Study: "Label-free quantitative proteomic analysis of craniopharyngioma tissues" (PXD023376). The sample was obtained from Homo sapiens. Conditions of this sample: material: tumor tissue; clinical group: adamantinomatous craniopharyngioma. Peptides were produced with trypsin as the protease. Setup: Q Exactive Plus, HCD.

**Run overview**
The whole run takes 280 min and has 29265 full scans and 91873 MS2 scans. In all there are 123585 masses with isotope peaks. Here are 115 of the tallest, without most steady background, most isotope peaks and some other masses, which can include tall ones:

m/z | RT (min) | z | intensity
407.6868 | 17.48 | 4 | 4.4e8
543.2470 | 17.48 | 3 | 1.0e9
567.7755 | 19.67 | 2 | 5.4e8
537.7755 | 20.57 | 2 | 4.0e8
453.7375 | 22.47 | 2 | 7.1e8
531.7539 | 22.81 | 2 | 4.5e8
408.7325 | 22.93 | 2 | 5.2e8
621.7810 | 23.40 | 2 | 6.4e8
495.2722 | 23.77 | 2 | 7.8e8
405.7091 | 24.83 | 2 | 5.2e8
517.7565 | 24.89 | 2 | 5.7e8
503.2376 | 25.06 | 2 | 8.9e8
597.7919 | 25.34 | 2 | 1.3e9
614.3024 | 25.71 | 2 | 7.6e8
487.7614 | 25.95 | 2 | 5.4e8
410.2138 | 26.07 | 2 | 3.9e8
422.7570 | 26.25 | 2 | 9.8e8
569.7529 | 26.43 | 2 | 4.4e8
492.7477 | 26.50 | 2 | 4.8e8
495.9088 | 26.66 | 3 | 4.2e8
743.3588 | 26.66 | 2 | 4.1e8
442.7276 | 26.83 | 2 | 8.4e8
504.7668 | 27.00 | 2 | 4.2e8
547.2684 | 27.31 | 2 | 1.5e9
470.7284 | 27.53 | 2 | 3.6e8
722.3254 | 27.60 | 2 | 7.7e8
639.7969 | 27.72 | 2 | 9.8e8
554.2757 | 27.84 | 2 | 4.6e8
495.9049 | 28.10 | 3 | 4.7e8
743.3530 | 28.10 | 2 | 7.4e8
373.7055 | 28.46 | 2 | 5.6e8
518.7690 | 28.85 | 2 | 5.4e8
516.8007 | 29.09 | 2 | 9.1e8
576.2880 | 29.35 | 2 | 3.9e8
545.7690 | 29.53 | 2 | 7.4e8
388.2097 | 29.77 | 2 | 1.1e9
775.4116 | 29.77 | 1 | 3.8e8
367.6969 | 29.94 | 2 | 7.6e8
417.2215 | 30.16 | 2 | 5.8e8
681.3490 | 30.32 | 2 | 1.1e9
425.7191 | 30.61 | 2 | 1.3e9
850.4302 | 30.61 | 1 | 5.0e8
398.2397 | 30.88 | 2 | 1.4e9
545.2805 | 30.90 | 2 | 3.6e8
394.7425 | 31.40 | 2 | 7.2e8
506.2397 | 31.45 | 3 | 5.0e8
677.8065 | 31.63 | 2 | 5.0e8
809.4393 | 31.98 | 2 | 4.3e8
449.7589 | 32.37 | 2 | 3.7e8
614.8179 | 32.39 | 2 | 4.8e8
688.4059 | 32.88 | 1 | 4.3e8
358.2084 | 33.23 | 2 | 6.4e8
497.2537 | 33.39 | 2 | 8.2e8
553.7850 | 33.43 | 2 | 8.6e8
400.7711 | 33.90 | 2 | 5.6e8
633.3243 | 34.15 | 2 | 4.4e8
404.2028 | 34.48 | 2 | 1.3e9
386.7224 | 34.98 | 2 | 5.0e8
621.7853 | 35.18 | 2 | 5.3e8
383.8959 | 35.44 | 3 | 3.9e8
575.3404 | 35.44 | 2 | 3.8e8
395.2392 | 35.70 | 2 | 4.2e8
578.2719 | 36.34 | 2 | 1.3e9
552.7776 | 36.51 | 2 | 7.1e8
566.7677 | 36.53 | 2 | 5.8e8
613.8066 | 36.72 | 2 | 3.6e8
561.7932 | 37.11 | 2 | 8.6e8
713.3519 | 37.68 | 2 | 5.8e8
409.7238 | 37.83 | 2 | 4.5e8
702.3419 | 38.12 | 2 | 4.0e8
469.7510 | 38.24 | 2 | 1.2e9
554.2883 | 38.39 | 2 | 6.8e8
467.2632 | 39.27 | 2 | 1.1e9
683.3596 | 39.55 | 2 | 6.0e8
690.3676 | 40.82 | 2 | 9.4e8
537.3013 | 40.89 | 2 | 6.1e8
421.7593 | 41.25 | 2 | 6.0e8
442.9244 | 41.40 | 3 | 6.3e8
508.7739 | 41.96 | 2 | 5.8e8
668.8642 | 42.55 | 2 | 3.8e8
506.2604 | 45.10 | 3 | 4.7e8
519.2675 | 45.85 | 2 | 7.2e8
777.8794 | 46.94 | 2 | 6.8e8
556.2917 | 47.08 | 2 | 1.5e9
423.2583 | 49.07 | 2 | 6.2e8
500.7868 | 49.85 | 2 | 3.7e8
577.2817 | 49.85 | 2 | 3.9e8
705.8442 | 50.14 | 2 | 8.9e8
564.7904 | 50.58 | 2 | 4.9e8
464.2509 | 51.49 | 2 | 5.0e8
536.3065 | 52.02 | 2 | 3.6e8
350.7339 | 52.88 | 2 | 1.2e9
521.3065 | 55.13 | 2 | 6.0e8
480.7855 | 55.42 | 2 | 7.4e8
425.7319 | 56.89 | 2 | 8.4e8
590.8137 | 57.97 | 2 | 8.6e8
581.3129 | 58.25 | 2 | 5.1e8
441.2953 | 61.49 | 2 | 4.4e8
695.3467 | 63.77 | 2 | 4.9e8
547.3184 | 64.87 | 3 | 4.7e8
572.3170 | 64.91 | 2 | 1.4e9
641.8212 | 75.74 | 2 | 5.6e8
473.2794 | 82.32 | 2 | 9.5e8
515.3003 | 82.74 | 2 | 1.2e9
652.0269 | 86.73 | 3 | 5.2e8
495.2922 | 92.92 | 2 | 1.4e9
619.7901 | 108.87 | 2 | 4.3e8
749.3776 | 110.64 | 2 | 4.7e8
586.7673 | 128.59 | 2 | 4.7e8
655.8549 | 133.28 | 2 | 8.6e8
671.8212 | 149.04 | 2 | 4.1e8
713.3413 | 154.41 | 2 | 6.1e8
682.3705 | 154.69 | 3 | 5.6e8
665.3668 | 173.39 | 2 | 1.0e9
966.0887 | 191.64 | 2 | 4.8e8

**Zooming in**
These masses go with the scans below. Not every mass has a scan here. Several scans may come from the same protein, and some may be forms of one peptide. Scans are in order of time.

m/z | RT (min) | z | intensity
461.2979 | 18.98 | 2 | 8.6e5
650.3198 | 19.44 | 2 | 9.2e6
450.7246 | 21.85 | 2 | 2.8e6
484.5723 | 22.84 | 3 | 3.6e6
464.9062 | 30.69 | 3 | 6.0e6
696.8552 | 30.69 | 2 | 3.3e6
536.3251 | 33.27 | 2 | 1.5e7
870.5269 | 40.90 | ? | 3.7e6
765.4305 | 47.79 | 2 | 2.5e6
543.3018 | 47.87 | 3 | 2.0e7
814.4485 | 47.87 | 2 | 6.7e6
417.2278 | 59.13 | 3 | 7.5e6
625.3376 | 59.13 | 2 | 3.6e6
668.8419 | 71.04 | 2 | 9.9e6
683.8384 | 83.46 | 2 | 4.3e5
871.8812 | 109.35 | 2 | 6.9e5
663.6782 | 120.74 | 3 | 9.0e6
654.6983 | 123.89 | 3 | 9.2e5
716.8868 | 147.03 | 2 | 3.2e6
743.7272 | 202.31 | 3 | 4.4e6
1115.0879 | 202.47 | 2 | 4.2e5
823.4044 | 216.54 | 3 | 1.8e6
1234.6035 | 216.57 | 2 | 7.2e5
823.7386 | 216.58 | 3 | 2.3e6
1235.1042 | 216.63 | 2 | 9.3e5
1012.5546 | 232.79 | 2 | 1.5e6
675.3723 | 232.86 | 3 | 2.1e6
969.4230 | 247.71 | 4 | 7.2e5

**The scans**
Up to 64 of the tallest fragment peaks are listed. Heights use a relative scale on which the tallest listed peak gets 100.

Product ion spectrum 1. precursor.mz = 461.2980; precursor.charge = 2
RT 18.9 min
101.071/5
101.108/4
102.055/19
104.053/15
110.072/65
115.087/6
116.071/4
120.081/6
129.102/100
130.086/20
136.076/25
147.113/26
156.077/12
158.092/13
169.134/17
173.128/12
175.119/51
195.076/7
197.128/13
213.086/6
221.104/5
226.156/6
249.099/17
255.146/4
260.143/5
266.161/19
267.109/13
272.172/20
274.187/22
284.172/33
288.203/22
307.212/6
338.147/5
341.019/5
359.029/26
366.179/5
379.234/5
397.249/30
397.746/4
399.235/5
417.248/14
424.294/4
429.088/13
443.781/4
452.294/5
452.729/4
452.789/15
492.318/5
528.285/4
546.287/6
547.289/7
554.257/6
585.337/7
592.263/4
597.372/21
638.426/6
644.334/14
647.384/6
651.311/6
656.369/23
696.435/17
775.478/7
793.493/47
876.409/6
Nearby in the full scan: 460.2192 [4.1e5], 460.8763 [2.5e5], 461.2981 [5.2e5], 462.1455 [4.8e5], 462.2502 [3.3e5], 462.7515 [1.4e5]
Peak annotations: 147.113: y1, 284.172: y2, 397.249: y3, 597.372: y5, 696.435: y6, 793.493: y7, 226.156: b2, 424.294: b4, 638.426: b6, 775.478: b7, 129.102: y1-H2O, 130.086: y1-NH3, 266.161: y2-H2O, 307.212: b3-H2O, 379.234: b7-H2O++, 101.108: a1, 452.294: prec-H2O++, 452.789: prec-NH3++, 647.384: internal-PVVTIH, 110.072: H immonium
Best hit: KPVVTIHK (confidence 0.99)

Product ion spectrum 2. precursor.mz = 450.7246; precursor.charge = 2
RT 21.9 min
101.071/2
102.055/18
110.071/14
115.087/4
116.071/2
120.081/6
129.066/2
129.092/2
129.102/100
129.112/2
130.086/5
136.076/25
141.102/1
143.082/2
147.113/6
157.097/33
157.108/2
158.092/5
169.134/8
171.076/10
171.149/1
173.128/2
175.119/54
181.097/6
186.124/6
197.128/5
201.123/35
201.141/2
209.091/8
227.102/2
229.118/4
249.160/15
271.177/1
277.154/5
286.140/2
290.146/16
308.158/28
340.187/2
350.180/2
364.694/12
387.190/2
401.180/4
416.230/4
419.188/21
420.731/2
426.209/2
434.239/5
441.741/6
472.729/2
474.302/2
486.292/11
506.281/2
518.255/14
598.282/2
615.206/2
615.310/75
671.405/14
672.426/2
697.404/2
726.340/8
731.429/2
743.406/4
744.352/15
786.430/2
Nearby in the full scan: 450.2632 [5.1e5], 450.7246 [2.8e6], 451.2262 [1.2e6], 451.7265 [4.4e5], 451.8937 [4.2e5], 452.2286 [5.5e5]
Peak annotations: 175.119: y1, 290.146: y2, 419.188: y3, 518.255: y4, 615.310: y5, 308.158: y5++, 744.352: y6, 157.097: b2, 286.140: b3, 157.108: y1-H2O, 158.092: y1-NH3, 401.180: y3-H2O, 598.282: y5-NH3, 129.102: a2, 169.134: internal-PV-CO, 197.128: internal-PV, 201.123: internal-VE-CO, 209.091: internal-EP-H2O, 227.102: internal-EP, 229.118: internal-VE, 102.055: E immonium, 129.112: R immonium
Best hit: GVEPVEDR (confidence 0.99)

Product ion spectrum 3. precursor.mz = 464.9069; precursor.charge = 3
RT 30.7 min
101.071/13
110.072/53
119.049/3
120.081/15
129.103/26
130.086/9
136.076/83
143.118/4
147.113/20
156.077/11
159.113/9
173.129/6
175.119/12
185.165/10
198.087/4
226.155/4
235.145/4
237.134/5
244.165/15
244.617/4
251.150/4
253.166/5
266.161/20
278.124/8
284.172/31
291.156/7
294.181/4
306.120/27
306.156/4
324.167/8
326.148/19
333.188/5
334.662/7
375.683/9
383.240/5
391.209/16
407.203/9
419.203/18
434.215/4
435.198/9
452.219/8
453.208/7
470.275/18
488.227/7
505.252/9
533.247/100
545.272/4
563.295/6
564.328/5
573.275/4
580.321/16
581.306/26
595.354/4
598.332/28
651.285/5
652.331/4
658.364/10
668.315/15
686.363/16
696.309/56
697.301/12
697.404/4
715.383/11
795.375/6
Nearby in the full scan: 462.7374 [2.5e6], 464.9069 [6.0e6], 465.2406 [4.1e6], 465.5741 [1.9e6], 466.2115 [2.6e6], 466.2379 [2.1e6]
Peak annotations: 147.113: y1, 284.172: y2, 383.240: y3, 470.275: y4, 598.332: y5, 697.404: y6, 306.120: b3, 419.203: b4, 533.247: b5, 696.309: b6, 795.375: b7, 129.103: y1-H2O, 130.086: y1-NH3, 266.161: y2-H2O, 580.321: y5-H2O, 581.306: y5-NH3, 291.156: y5-NH3++, 278.124: a3, 391.209: a4, 505.252: a5, 668.315: a6, 237.134: internal-VH, 251.150: internal-HI, 306.156: internal-SVH-H2O, 324.167: internal-SVH, 101.071: Q immonium, 110.072: H immonium, 136.076: Y immonium
Best hit: [Gln->pyro-Glu]-QGHINYVQSVHK (confidence 0.99)

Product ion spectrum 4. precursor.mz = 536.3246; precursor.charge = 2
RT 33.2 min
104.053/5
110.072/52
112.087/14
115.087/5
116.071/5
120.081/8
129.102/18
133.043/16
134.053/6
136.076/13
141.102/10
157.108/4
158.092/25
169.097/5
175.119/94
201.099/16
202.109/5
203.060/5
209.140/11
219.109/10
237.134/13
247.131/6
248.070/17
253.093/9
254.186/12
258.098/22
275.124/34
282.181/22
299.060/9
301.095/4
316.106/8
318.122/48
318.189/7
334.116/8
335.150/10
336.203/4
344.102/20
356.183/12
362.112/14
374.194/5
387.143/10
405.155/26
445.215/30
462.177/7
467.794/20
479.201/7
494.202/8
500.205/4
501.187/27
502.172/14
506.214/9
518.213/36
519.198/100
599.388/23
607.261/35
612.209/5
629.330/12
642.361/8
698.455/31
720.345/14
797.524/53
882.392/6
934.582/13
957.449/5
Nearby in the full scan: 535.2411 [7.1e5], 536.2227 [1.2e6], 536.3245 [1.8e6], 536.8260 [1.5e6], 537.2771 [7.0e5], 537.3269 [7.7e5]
Peak annotations: 175.119: y1, 599.388: y5, 698.455: y6, 797.524: y7, 934.582: y8, 467.794: y8++, 275.124: b2, 374.194: b3, 237.134: b4++, 157.108: y1-H2O, 158.092: y1-NH3, 356.183: b3-H2O, 247.131: a2, 336.203: internal-HVV, 110.072: H immonium, 112.087: R-NH3 immonium
Best hit: HHVVPITLR (confidence 0.99)

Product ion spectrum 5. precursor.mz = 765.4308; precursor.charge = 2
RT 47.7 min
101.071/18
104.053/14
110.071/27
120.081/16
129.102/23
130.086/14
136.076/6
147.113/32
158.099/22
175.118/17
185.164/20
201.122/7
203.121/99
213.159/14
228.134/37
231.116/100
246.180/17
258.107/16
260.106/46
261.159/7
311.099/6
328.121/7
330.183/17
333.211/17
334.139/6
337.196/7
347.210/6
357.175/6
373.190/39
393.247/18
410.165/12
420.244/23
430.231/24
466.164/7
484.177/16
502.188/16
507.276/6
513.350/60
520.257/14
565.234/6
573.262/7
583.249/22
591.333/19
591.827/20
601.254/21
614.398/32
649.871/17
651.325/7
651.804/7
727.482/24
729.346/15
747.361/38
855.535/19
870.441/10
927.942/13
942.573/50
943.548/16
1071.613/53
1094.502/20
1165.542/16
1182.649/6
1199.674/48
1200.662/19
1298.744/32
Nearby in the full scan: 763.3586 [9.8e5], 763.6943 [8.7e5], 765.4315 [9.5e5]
Peak annotations: 147.113: y1, 513.350: y4, 614.398: y5, 727.482: y6, 855.535: y7, 942.573: y8, 1071.613: y9, 1199.674: y10, 1298.744: y11, 649.871: y11++, 231.116: b2, 330.183: b3, 129.102: y1-H2O, 130.086: y1-NH3, 1182.649: y10-NH3, 591.333: y10-H2O++, 591.827: y10-NH3++, 203.121: a2, 228.134: internal-VQ, 258.107: internal-QE, 357.175: internal-VQE, 430.231: internal-SQLT, 101.071: Q immonium, 104.053: M immonium
Best hit: MVVQESQLTPLRK selected as M+1 (confidence 0.99)

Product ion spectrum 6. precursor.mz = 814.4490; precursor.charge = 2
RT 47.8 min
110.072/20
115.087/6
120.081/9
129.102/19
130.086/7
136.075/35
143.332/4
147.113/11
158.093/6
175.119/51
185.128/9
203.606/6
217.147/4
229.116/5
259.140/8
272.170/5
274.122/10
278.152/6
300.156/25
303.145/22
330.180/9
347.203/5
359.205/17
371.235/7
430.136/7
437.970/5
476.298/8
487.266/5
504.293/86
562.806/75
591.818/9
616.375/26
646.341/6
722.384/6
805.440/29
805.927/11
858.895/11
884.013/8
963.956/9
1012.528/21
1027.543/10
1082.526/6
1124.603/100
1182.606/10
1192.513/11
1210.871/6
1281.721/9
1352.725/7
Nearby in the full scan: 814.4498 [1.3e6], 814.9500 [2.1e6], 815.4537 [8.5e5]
Peak annotations: 175.119: y1, 347.203: y3, 616.375: y6, 1027.543: y10, 1124.603: y11, 562.806: y11++, 722.384: y13++, 185.128: b2, 504.293: b4, 1012.528: b9, 1182.606: b11, 591.818: b11++, 1352.725: b13, 158.093: y1-NH3, 259.140: y2-NH3, 330.180: b3-H2O, 487.266: b4-NH3, 476.298: a4, 805.440: prec-H2O++, 805.927: prec-NH3++, 300.156: internal-ELG, 136.075: Y immonium
Best hit: IAYRPPGQELGVATR (confidence 0.99)

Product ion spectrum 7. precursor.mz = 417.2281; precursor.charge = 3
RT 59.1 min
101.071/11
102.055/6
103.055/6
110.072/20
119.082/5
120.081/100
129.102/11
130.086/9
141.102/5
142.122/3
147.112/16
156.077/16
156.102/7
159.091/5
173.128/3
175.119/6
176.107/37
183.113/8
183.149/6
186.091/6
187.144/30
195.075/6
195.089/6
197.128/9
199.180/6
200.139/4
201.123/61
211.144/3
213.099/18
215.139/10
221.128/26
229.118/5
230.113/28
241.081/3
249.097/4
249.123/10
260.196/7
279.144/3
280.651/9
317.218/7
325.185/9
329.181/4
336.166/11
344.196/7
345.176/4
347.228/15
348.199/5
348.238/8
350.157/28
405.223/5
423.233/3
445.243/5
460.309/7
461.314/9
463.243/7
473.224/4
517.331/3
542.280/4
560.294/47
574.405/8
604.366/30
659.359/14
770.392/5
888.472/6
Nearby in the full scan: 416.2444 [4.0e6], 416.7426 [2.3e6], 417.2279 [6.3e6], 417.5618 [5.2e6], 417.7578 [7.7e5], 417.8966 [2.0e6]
Peak annotations: 156.077: y1, 213.099: y2, 350.157: y3, 463.243: y4, 560.294: y5, 280.651: y5++, 659.359: y6, 888.472: y8, 249.123: b2, 195.089: y2-H2O, 770.392: y7-NH3, 344.196: b3-H2O, 445.243: b4-H2O, 221.128: a2, 183.149: internal-PI-CO, 187.144: internal-TI-CO, 197.128: internal-VP, 211.144: internal-PI, 215.139: internal-TI, 230.113: internal-TQ, 325.185: internal-QVP, 329.181: internal-TQV, 405.223: internal-PIHG, 101.071: Q immonium, 110.072: H immonium, 120.081: F immonium
Best hit: FTITQVPIHGH (confidence 0.99)

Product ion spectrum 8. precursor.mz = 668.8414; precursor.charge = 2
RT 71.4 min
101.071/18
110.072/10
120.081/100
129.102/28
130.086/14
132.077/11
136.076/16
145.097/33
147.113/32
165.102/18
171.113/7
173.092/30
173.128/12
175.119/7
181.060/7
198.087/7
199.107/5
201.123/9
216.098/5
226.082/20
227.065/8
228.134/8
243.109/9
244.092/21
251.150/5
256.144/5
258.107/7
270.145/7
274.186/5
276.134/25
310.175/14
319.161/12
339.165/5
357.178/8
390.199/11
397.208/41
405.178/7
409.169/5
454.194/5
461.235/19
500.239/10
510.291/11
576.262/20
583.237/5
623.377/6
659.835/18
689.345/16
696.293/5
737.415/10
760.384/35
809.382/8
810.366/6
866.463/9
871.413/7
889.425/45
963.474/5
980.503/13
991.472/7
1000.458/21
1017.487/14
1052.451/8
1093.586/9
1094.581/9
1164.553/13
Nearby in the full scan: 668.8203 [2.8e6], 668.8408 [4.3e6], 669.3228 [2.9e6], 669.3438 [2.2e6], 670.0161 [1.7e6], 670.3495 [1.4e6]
Peak annotations: 147.113: y1, 310.175: y2, 397.208: y3, 510.291: y4, 623.377: y5, 737.415: y6, 866.463: y7, 980.503: y8, 1093.586: y9, 244.092: b2, 357.178: b3, 129.102: y1-H2O, 130.086: y1-NH3, 963.474: y8-NH3, 226.082: b2-H2O, 227.065: b2-NH3, 339.165: b3-H2O, 454.194: b4-NH3, 583.237: b5-NH3, 696.293: b6-H2O, 809.382: b7-H2O, 810.366: b7-NH3, 101.071: a1, 216.098: a2, 659.835: prec-H2O++, 136.076: Y immonium, 1094.581: y9 13C
Best hit: QDLNENLISYK (confidence 0.99)
Likely also present: TAFQEALDAAGDK (2+), giving 173.092: b2, 319.161: y3, 390.199: y4, 461.235: y5, 576.262: y6, 689.345: y7, 760.384: y8, 889.425: y9, 1017.487: y10, 1164.553: y11

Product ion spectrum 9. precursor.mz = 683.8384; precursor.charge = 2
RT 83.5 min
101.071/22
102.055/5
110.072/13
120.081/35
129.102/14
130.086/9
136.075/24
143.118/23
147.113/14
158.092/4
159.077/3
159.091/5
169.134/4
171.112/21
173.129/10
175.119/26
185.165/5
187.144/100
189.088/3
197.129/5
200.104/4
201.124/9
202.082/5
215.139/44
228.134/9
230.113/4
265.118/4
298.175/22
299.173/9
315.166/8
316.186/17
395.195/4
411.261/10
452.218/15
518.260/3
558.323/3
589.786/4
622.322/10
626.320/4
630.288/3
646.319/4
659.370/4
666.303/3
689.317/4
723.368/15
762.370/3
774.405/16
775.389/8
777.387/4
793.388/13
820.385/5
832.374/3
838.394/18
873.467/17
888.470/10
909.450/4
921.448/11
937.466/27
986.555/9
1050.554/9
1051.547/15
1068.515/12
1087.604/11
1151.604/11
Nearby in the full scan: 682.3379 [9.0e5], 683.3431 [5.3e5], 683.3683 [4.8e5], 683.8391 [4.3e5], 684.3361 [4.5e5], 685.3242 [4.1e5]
Peak annotations: 175.119: y1, 518.260: y4, 646.319: y5, 793.388: y6, 921.448: y7, 1068.515: y8, 171.112: b2, 299.173: b3, 158.092: y1-NH3, 452.218: y7-H2O++, 589.786: y9-H2O++, 143.118: a2, 101.071: Q immonium, 102.055: E immonium, 120.081: F immonium
Best hit: VAQFQFQVEDR (confidence 0.99)
Likely also present: TLTIVDTGIGM[Oxidation]TK (2+), giving 147.113: y1, 215.139: b2, 316.186: b3, 395.195: y3, 622.322: y6, 937.466: y9, 1050.554: y10, 1151.604: y11

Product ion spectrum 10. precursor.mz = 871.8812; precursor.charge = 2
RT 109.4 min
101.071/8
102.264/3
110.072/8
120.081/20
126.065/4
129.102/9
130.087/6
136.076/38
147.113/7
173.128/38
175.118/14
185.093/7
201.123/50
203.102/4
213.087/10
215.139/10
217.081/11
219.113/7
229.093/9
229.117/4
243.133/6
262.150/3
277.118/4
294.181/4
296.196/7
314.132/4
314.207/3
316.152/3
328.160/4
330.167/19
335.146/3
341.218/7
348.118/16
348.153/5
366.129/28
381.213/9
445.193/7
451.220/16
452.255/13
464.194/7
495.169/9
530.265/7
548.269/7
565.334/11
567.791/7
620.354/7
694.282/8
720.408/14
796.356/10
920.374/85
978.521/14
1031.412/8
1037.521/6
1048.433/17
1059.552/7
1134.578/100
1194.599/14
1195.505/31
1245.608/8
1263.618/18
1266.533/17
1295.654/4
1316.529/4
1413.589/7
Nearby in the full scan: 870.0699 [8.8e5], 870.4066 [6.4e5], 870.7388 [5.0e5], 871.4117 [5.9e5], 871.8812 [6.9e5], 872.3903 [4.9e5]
Peak annotations: 175.118: y1, 335.146: y2, 464.194: y3, 694.282: y5, 920.374: y7, 1048.433: y8, 1195.505: y9, 1266.533: y10, 1413.589: y11, 201.123: b2, 330.167: b3, 548.269: b5, 1031.412: y8-NH3, 530.265: b5-H2O, 173.128: a2, 348.153: internal-EFA, 101.071: Q immonium, 120.081: F immonium
Best hit: SLEFAFQPETEEC[Carbamidomethyl]R (confidence 0.90)

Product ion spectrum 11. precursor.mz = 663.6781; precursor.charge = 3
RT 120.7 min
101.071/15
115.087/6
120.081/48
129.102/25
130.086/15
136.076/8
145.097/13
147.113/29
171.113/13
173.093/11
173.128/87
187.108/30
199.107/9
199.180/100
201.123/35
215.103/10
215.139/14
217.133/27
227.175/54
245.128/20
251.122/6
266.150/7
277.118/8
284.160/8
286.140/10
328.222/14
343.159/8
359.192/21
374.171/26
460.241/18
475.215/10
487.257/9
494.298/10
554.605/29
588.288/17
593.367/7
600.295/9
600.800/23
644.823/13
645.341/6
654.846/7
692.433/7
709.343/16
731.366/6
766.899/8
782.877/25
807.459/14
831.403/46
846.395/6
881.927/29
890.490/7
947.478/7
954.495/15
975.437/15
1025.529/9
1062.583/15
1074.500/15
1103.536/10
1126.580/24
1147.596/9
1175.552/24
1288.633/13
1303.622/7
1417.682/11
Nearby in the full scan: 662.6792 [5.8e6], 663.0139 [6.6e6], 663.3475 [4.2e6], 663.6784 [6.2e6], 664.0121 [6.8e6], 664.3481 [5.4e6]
Peak annotations: 147.113: y1, 359.192: y3, 460.241: y4, 731.366: y6, 846.395: y7, 975.437: y8, 1074.500: y9, 1175.552: y10, 1288.633: y11, 644.823: y11++, 1417.682: y12, 709.343: y12++, 782.877: y13++, 831.403: y14++, 554.605: y14+++, 881.927: y15++, 588.288: y15+++, 227.175: b2, 328.222: b3, 129.102: y1-H2O, 130.086: y1-NH3, 199.180: a2, 171.113: internal-TP-CO, 173.128: internal-TV-CO, 199.107: internal-TP, 201.123: internal-TV, 215.139: internal-IT, 217.133: internal-PF-CO, 245.128: internal-PF, 277.118: internal-FE, 374.171: internal-PFE, 475.215: internal-TPFE, 487.257: internal-PFEL, 120.081: F immonium
Best hit: LITPFELTVEDRDTPDK (confidence 0.99)

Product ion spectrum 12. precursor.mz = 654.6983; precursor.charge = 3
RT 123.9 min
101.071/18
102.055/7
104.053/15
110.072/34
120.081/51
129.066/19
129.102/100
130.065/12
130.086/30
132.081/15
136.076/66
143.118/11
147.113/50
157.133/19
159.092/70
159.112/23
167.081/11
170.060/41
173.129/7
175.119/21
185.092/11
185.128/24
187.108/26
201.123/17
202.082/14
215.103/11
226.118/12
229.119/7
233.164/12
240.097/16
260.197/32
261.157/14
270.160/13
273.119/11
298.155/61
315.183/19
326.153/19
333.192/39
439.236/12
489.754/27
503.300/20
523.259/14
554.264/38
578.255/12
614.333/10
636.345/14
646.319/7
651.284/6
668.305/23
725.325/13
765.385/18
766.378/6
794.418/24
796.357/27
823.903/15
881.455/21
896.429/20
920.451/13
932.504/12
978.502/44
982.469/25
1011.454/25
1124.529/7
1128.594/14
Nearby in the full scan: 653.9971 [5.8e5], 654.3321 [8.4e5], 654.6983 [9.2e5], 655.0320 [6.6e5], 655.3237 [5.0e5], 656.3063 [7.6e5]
Peak annotations: 147.113: y1, 260.197: y2, 1128.594: y10, 614.333: y11++, 187.108: b2, 129.102: y1-H2O, 130.086: y1-NH3, 226.118: b3-H2O, 159.112: a2, 101.071: Q immonium, 102.055: E immonium, 110.072: H immonium, 120.081: F immonium
Best hit: VSGQILHVGGLFHLEDIK (confidence 0.90)

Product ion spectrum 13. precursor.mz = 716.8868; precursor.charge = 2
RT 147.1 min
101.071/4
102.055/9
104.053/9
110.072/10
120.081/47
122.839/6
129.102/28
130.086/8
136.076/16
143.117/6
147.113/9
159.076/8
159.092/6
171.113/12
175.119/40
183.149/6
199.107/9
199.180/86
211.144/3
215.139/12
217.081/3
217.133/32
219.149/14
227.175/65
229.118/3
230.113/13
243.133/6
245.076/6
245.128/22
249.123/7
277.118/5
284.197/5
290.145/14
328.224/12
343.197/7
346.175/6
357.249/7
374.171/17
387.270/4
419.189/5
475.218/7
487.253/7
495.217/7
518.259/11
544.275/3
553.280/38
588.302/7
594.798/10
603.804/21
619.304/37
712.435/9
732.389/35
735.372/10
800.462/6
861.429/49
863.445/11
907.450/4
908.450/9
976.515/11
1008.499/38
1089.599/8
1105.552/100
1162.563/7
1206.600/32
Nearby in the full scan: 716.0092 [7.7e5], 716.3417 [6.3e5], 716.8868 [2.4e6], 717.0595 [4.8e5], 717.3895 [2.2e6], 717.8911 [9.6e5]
Compared with scan 11, this peptide measures about 556.25 Da lighter. The peaks in common include that scan's b2 and b3. Moved by the same mass: that scan's y6 to 175.119 (y1 here), y7 to 290.145 (y2 here), y8 to 419.189 (y3 here), y9 to 518.259 (y4 here), y10 to 619.304 (y5 here).
Peak annotations: 175.119: y1, 290.145: y2, 419.189: y3, 518.259: y4, 619.304: y5, 732.389: y6, 861.429: y7, 1008.499: y8, 1105.552: y9, 553.280: y9++, 1206.600: y10, 603.804: y10++, 227.175: b2, 328.224: b3, 544.275: y9-H2O++, 594.798: y10-H2O++, 199.180: a2, 171.113: internal-TP-CO, 199.107: internal-TP, 215.139: internal-IT, 217.081: internal-ED-CO, 217.133: internal-PF-CO, 229.118: internal-VE, 243.133: internal-EL, 245.076: internal-ED, 245.128: internal-PF, 249.123: internal-FE-CO, 277.118: internal-FE, 346.175: internal-TPF, 374.171: internal-PFE, 475.218: internal-TPFE, 487.253: internal-PFEL, 588.302: internal-PFELT, 102.055: E immonium, 120.081: F immonium
Best hit: LITPFELTVEDR (confidence 0.99)

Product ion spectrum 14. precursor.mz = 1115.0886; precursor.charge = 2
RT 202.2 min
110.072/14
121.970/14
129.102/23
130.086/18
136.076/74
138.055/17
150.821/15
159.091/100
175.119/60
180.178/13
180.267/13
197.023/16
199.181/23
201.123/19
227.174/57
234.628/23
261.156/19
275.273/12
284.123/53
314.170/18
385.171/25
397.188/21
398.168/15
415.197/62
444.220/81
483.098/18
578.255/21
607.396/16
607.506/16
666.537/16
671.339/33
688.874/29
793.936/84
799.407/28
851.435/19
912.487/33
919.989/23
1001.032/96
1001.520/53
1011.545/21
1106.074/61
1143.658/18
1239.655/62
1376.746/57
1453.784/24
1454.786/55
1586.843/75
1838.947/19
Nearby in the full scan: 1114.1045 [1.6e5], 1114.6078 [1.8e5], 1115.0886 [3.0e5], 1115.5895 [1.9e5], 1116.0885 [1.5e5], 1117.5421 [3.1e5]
Peak annotations: 175.119: y1, 444.220: y4, 671.339: y6, 799.407: y7, 912.487: y8, 1011.545: y9, 1239.655: y11, 1376.746: y12, 688.874: y12++, 1586.843: y14, 793.936: y14++, 851.435: y15++, 1001.032: y17++, 415.197: b3, 397.188: b3-H2O, 201.123: a2, 1106.074: prec-H2O++, 398.168: internal-QPGD, 110.072: H immonium, 159.091: W immonium
Best hit: EVWLDPLHDLVLQVQPGDR (confidence 0.99)

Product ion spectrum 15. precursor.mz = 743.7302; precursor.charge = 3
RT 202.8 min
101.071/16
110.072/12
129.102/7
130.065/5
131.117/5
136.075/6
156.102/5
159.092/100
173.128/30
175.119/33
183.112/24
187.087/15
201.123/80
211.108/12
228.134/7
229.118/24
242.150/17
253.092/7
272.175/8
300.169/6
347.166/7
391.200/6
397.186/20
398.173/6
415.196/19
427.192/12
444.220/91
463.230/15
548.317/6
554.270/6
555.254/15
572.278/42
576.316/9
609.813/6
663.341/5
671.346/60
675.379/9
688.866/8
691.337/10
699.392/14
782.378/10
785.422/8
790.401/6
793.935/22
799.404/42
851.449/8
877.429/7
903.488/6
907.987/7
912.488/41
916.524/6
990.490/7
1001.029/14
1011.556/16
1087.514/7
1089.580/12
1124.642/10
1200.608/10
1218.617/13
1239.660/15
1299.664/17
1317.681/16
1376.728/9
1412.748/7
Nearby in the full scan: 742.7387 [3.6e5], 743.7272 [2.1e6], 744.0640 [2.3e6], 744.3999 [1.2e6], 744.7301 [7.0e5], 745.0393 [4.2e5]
The same neutral mass as scan 14, at another charge. Shared peaks include that scan's y8, y9, y11, y12, y12++, y14++, y15++ and y17++.
Peak annotations: 175.119: y1, 347.166: y3, 444.220: y4, 572.278: y5, 671.346: y6, 799.404: y7, 912.488: y8, 1011.556: y9, 1124.642: y10, 1239.660: y11, 1376.728: y12, 688.866: y12++, 793.935: y14++, 851.449: y15++, 907.987: y16++, 1001.029: y17++, 229.118: b2, 415.196: b3, 1218.617: b10, 609.813: b10++, 1317.681: b11, 427.192: y4-NH3, 554.270: y5-H2O, 555.254: y5-NH3, 782.378: y7-NH3, 391.200: y7-H2O++, 785.422: y14-NH3++, 211.108: b2-H2O, 397.186: b3-H2O, 1087.514: b9-H2O, 1200.608: b10-H2O, 1299.664: b11-H2O, 1412.748: b12-H2O, 201.123: a2, 228.134: internal-QV, 242.150: internal-LQ, 253.092: internal-HD, 272.175: internal-WL-CO, 300.169: internal-WL, 463.230: internal-DPLH, 576.316: internal-PLHDL, 675.379: internal-PLHDLV, 101.071: Q immonium, 110.072: H immonium, 159.092: W immonium
Best hit: EVWLDPLHDLVLQVQPGDR (confidence 0.99)

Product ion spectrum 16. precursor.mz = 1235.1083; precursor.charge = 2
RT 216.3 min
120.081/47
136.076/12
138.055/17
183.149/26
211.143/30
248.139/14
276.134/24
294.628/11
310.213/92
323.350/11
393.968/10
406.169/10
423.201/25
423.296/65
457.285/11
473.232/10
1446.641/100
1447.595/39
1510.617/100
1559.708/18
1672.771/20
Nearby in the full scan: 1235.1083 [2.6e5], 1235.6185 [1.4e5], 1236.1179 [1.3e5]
Peak annotations: none made
Best hit: unknown

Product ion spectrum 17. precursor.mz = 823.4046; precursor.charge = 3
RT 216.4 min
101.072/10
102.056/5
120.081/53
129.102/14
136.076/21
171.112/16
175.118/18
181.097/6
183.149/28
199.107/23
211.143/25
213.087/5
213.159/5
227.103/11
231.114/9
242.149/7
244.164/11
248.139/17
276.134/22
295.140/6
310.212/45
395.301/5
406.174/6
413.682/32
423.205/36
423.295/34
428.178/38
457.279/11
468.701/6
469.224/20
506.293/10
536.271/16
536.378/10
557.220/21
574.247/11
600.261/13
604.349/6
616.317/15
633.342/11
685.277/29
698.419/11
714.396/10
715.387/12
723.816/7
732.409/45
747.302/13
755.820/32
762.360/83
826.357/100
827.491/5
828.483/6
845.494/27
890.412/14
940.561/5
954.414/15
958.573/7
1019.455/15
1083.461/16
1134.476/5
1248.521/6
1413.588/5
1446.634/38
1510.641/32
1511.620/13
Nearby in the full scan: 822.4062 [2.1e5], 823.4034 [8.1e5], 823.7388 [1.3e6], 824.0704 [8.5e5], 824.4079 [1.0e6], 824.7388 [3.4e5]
Peak annotations: 175.118: y1, 469.224: y3, 600.261: y4, 826.357: y6, 413.682: y6++, 954.414: y7, 1083.461: y8, 1413.588: y11, 1510.641: y12, 755.820: y12++, 276.134: b2, 423.205: b3, 633.342: b5, 732.409: b6, 845.494: b7, 958.573: b8, 762.360: y6-CH4SO, 468.701: y7-H2O++, 1446.634: y12-CH4SO, 723.816: y12-CH4SO++, 747.302: y12-NH3++, 406.174: b3-NH3, 616.317: b5-NH3, 714.396: b6-H2O, 715.387: b6-NH3, 827.491: b7-H2O, 940.561: b8-H2O, 101.072: a1, 248.139: a2, 171.112: internal-PT-CO, 181.097: internal-PT-H2O, 183.149: internal-PI-CO, 199.107: internal-PT, 211.143: internal-PI, 213.159: internal-IV, 227.103: internal-PE, 310.212: internal-PIV, 423.295: internal-PIVI, 428.178: internal-PTND, 457.279: internal-FPIV, 536.378: internal-PIVII, 557.220: internal-PTNDE, 685.277: internal-PTNDEQ, 102.056: E immonium, 120.081: F immonium
Best hit: QFFPIVIIPTNDEQPEMFM[Oxidation]R (confidence 0.95)

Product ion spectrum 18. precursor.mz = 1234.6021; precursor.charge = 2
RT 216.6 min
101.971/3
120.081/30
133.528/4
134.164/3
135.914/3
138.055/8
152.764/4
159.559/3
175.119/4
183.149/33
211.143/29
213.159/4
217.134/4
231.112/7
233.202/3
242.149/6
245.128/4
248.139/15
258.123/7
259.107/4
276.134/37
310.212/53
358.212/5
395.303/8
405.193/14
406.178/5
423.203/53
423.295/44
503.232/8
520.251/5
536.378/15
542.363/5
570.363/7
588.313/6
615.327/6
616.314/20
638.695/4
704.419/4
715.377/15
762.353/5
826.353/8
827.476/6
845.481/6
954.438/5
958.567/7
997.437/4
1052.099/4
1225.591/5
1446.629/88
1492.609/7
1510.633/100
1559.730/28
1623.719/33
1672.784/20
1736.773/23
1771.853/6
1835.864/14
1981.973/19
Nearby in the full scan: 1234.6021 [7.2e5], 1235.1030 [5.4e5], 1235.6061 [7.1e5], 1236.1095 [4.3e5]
Same neutral mass as scan 17, at another charge and at about the same time. A modification may sit on another residue here, which would move the fragments between the two sites. Shared peaks include scan 17's b2, b3, b7, b8, y1, y6 and y12.
Peak annotations: 175.119: y1, 826.353: y6, 1510.633: y12, 1623.719: y13, 1736.773: y14, 1835.864: y15, 276.134: b2, 423.203: b3, 520.251: b4, 845.481: b7, 958.567: b8, 1446.629: y12-CH4SO, 1492.609: y12-H2O, 258.123: b2-H2O, 259.107: b2-NH3, 405.193: b3-H2O, 406.178: b3-NH3, 503.232: b4-NH3, 615.327: b5-H2O, 616.314: b5-NH3, 715.377: b6-NH3, 827.476: b7-H2O, 248.139: a2, 1225.591: prec-H2O++, 183.149: internal-PI-CO, 211.143: internal-PI, 213.159: internal-IV, 217.134: internal-FP-CO, 245.128: internal-FP, 310.212: internal-PIV, 358.212: internal-FPI, 423.295: internal-PIVI, 536.378: internal-PIVII, 120.081: F immonium
Best hit: QFFPIVIIPTNDEQPEM[Oxidation]FMR (confidence 0.55); alternatively QFFPIVIIPTNDEQPEMFM[Oxidation]R (confidence 0.30)

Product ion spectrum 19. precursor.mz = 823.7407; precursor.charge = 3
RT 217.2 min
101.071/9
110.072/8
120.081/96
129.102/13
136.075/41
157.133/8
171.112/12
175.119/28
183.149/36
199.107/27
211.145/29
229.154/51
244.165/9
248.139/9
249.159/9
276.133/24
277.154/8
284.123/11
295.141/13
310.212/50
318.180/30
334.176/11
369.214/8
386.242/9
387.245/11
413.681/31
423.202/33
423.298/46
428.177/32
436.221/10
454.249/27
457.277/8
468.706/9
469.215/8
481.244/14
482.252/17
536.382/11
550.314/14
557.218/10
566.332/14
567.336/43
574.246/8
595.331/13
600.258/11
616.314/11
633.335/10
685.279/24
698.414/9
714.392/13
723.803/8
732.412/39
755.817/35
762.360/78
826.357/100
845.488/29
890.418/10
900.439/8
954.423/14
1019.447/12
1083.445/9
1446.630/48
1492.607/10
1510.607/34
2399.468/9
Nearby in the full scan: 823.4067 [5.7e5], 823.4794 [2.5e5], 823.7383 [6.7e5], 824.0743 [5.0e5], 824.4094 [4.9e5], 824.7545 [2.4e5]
Peak annotations: 175.119: y1, 469.215: y3, 600.258: y4, 826.357: y6, 413.681: y6++, 954.423: y7, 1083.445: y8, 1510.607: y12, 755.817: y12++, 276.133: b2, 423.202: b3, 633.335: b5, 732.412: b6, 845.488: b7, 762.360: y6-CH4SO, 890.418: y7-CH4SO, 468.706: y7-H2O++, 1446.630: y12-CH4SO, 1492.607: y12-H2O, 616.314: b5-NH3, 714.392: b6-H2O, 101.071: a1, 248.139: a2, 310.212: internal-PIV, 423.298: internal-PIVI, 428.177: internal-PTND, 457.277: internal-FPIV, 536.382: internal-PIVII, 557.218: internal-PTNDE, 685.279: internal-PTNDEQ, 120.081: F immonium
Best hit: QFFPIVIIPTNDEQPEMFM[Oxidation]R selected as M+1 (confidence 0.75); alternatively QFFPIVIIPTNDEQPEM[Oxidation]FMR selected as M+1 (confidence 0.25)

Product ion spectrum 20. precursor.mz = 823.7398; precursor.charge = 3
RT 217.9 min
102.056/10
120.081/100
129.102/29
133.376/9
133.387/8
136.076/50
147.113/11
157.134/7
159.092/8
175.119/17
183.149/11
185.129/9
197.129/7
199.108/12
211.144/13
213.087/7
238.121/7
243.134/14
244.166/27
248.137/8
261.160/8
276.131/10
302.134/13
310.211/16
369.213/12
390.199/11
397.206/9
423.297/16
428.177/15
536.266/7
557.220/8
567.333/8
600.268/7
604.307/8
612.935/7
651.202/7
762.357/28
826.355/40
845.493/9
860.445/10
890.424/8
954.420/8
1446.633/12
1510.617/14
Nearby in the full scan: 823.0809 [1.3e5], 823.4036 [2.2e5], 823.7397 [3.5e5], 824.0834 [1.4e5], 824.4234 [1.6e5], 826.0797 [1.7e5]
Peak annotations: 175.119: y1, 600.268: y4, 826.355: y6, 954.420: y7, 1510.617: y12, 276.131: b2, 845.493: b7, 536.266: y4-CH4SO, 762.357: y6-CH4SO, 1446.633: y12-CH4SO, 248.137: a2, 310.211: internal-PIV, 423.297: internal-PIVI, 428.177: internal-PTND, 557.220: internal-PTNDE, 102.056: E immonium, 120.081: F immonium
Best hit: QFFPIVIIPTNDEQPEM[Oxidation]FMR selected as M+1 (confidence 0.55); alternatively QFFPIVIIPTNDEQPEMFM[Oxidation]R selected as M+1 (confidence 0.30)

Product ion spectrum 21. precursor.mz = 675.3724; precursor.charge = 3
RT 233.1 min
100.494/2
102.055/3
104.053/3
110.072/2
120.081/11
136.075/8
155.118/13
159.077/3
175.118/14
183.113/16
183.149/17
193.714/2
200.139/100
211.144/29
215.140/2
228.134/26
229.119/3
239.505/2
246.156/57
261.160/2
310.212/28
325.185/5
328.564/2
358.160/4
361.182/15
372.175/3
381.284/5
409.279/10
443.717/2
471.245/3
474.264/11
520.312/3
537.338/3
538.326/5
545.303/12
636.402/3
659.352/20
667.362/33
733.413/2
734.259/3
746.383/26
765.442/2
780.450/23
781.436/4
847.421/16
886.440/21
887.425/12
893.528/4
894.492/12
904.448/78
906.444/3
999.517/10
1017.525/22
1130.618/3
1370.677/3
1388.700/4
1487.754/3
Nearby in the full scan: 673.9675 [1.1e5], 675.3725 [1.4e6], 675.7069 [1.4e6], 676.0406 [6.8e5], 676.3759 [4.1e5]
Peak annotations: 175.118: y1, 246.156: y2, 361.182: y3, 474.264: y4, 545.303: y5, 659.352: y6, 746.383: y7, 847.421: y8, 904.448: y9, 1017.525: y10, 1130.618: y11, 1388.700: y13, 1487.754: y14, 228.134: b2, 325.185: b3, 537.338: b5, 636.402: b6, 765.442: b7, 894.492: b8, 886.440: y9-H2O, 887.425: y9-NH3, 443.717: y9-H2O++, 999.517: y10-H2O, 1370.677: y13-H2O, 520.312: b5-NH3, 200.139: a2, 159.077: internal-GT, 183.149: internal-LP-CO, 211.144: internal-LP, 229.119: internal-VE, 310.212: internal-PLV, 358.160: internal-VEE, 372.175: internal-EEL, 409.279: internal-PLVV, 471.245: internal-VEEL, 538.326: internal-PLVVE, 667.362: internal-PLVVEE, 102.055: E immonium
Best hit: NLPLVVEELLGTSNALDAR (confidence 0.99)

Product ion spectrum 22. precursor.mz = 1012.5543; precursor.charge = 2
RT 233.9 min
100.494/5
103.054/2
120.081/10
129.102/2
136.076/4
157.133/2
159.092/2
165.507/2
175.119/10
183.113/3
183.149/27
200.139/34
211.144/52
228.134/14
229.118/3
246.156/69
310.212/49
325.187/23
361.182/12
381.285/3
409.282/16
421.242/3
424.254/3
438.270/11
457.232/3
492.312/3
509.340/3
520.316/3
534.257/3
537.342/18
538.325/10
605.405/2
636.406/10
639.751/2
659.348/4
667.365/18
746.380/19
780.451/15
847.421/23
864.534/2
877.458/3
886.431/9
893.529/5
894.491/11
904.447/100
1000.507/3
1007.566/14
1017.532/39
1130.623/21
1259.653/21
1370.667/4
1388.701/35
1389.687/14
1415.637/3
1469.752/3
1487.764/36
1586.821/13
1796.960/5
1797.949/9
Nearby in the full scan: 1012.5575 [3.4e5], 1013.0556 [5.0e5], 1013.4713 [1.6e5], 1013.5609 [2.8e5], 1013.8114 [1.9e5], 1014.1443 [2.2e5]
Same neutral mass as scan 21, in a different charge state. Shared peaks include scan 21's y6, y7, y8, y9, y10, y11, y13 and y14.
Peak annotations: 175.119: y1, 246.156: y2, 361.182: y3, 659.348: y6, 746.380: y7, 847.421: y8, 904.447: y9, 1017.532: y10, 1130.623: y11, 1259.653: y12, 1388.701: y13, 1487.764: y14, 1586.821: y15, 1796.960: y17, 228.134: b2, 325.187: b3, 438.270: b4, 537.342: b5, 636.406: b6, 894.491: b8, 1007.566: b9, 886.431: y9-H2O, 1000.507: y10-NH3, 1469.752: y14-H2O, 421.242: b4-NH3, 520.316: b5-NH3, 877.458: b8-NH3, 200.139: a2, 509.340: a5, 183.149: internal-LP-CO, 211.144: internal-LP, 229.118: internal-VE, 310.212: internal-PLV, 409.282: internal-PLVV, 457.232: internal-VVEE, 538.325: internal-PLVVE, 667.365: internal-PLVVEE, 1797.949: y17 13C
Best hit: NLPLVVEELLGTSNALDAR (confidence 0.99)

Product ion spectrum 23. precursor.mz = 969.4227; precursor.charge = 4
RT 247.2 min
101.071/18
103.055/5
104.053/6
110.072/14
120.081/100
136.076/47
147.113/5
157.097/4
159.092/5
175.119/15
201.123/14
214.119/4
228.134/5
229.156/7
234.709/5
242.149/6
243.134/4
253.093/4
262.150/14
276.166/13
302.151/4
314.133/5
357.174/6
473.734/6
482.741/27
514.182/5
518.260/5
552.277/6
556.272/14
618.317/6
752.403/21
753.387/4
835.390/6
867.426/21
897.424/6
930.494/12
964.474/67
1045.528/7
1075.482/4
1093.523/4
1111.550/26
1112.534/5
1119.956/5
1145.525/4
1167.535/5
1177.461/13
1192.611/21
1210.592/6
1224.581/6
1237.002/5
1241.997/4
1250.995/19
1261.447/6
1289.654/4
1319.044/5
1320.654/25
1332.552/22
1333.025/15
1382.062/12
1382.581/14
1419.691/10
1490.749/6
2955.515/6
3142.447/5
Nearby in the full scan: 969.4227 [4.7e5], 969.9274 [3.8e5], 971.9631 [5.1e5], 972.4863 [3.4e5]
Peak annotations: 175.119: y1, 276.166: y2, 552.277: y4, 752.403: y6, 867.426: y7, 964.474: y8, 482.741: y8++, 1111.550: y9, 556.272: y9++, 1210.592: y10, 1224.581: y21++, 253.093: b2, 1119.956: b21++, 1177.461: b22++, 1250.995: b23++, 1332.552: b24++, 1382.062: b25++, 473.734: y8-H2O++, 1093.523: y9-H2O, 1192.611: y10-H2O, 3142.447: y27-H2O, 514.182: b10-H2O++, 1261.447: b12-H2O, 1241.997: b23-H2O++, 201.123: internal-TV, 314.133: internal-PDT, 110.072: H immonium, 120.081: F immonium, 136.076: Y immonium
Best hit: HDGTESSEDSFSFTVTDGTHTDFYVFPDTVFETR selected as M+1 (confidence 0.90)

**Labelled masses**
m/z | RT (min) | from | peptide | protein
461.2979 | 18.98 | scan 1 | KPVVTIHK | FREM2
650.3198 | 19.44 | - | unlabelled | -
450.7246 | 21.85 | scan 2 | GVEPVEDR | FREM2
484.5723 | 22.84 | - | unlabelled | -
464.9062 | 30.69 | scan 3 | [Gln->pyro-Glu]-QGHINYVQSVHK | FREM2
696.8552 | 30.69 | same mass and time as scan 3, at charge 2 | [Gln->pyro-Glu]-QGHINYVQSVHK | FREM2
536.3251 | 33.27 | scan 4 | HHVVPITLR | FREM2
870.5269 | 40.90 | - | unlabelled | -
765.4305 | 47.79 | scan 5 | MVVQESQLTPLRK selected as M+1 | FREM2
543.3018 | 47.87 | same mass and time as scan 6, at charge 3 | IAYRPPGQELGVATR | FREM2
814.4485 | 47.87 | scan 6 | IAYRPPGQELGVATR | FREM2
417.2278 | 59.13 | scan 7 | FTITQVPIHGH | FREM2
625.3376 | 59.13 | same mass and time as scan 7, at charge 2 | FTITQVPIHGH | FREM2
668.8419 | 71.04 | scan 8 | QDLNENLISYK | FREM2
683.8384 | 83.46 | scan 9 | VAQFQFQVEDR | FREM2
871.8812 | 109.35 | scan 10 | SLEFAFQPETEEC[Carbamidomethyl]R | FREM2
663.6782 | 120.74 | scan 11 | LITPFELTVEDRDTPDK | FREM2
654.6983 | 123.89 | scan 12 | VSGQILHVGGLFHLEDIK | FREM2
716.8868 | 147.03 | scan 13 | LITPFELTVEDR | FREM2
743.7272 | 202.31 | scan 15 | EVWLDPLHDLVLQVQPGDR | FREM2
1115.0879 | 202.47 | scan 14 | EVWLDPLHDLVLQVQPGDR | FREM2
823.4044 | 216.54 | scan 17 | QFFPIVIIPTNDEQPEMFM[Oxidation]R | FREM2
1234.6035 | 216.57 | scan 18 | QFFPIVIIPTNDEQPEM[Oxidation]FMR (site uncertain) | FREM2
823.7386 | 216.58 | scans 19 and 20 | QFFPIVIIPTNDEQPEMFM[Oxidation]R selected as M+1 (site uncertain) | FREM2
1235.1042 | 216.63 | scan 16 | unlabelled | -
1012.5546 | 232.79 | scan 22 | NLPLVVEELLGTSNALDAR | FREM2
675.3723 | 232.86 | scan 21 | NLPLVVEELLGTSNALDAR | FREM2
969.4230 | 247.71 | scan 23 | HDGTESSEDSFSFTVTDGTHTDFYVFPDTVFETR selected as M+1 | FREM2

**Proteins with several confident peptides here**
- Scans 1, 2, 3, 4, 5, 6, 7, 8, 9, 10, 11, 12, 13, 14, 15, 17, 18, 19, 20, 21, 22 and 23: 17 peptides of FRAS1-related extracellular matrix protein 2 (FREM2, Q5SZK8). These scans cover residues 86-104, 185-217, 711-723, 784-809, 879-896, 922-930, 1143-1162, 1177-1196, 1533-1540, 1550-1566, 1570-1580 and 1595-1639 of its 3169 residues.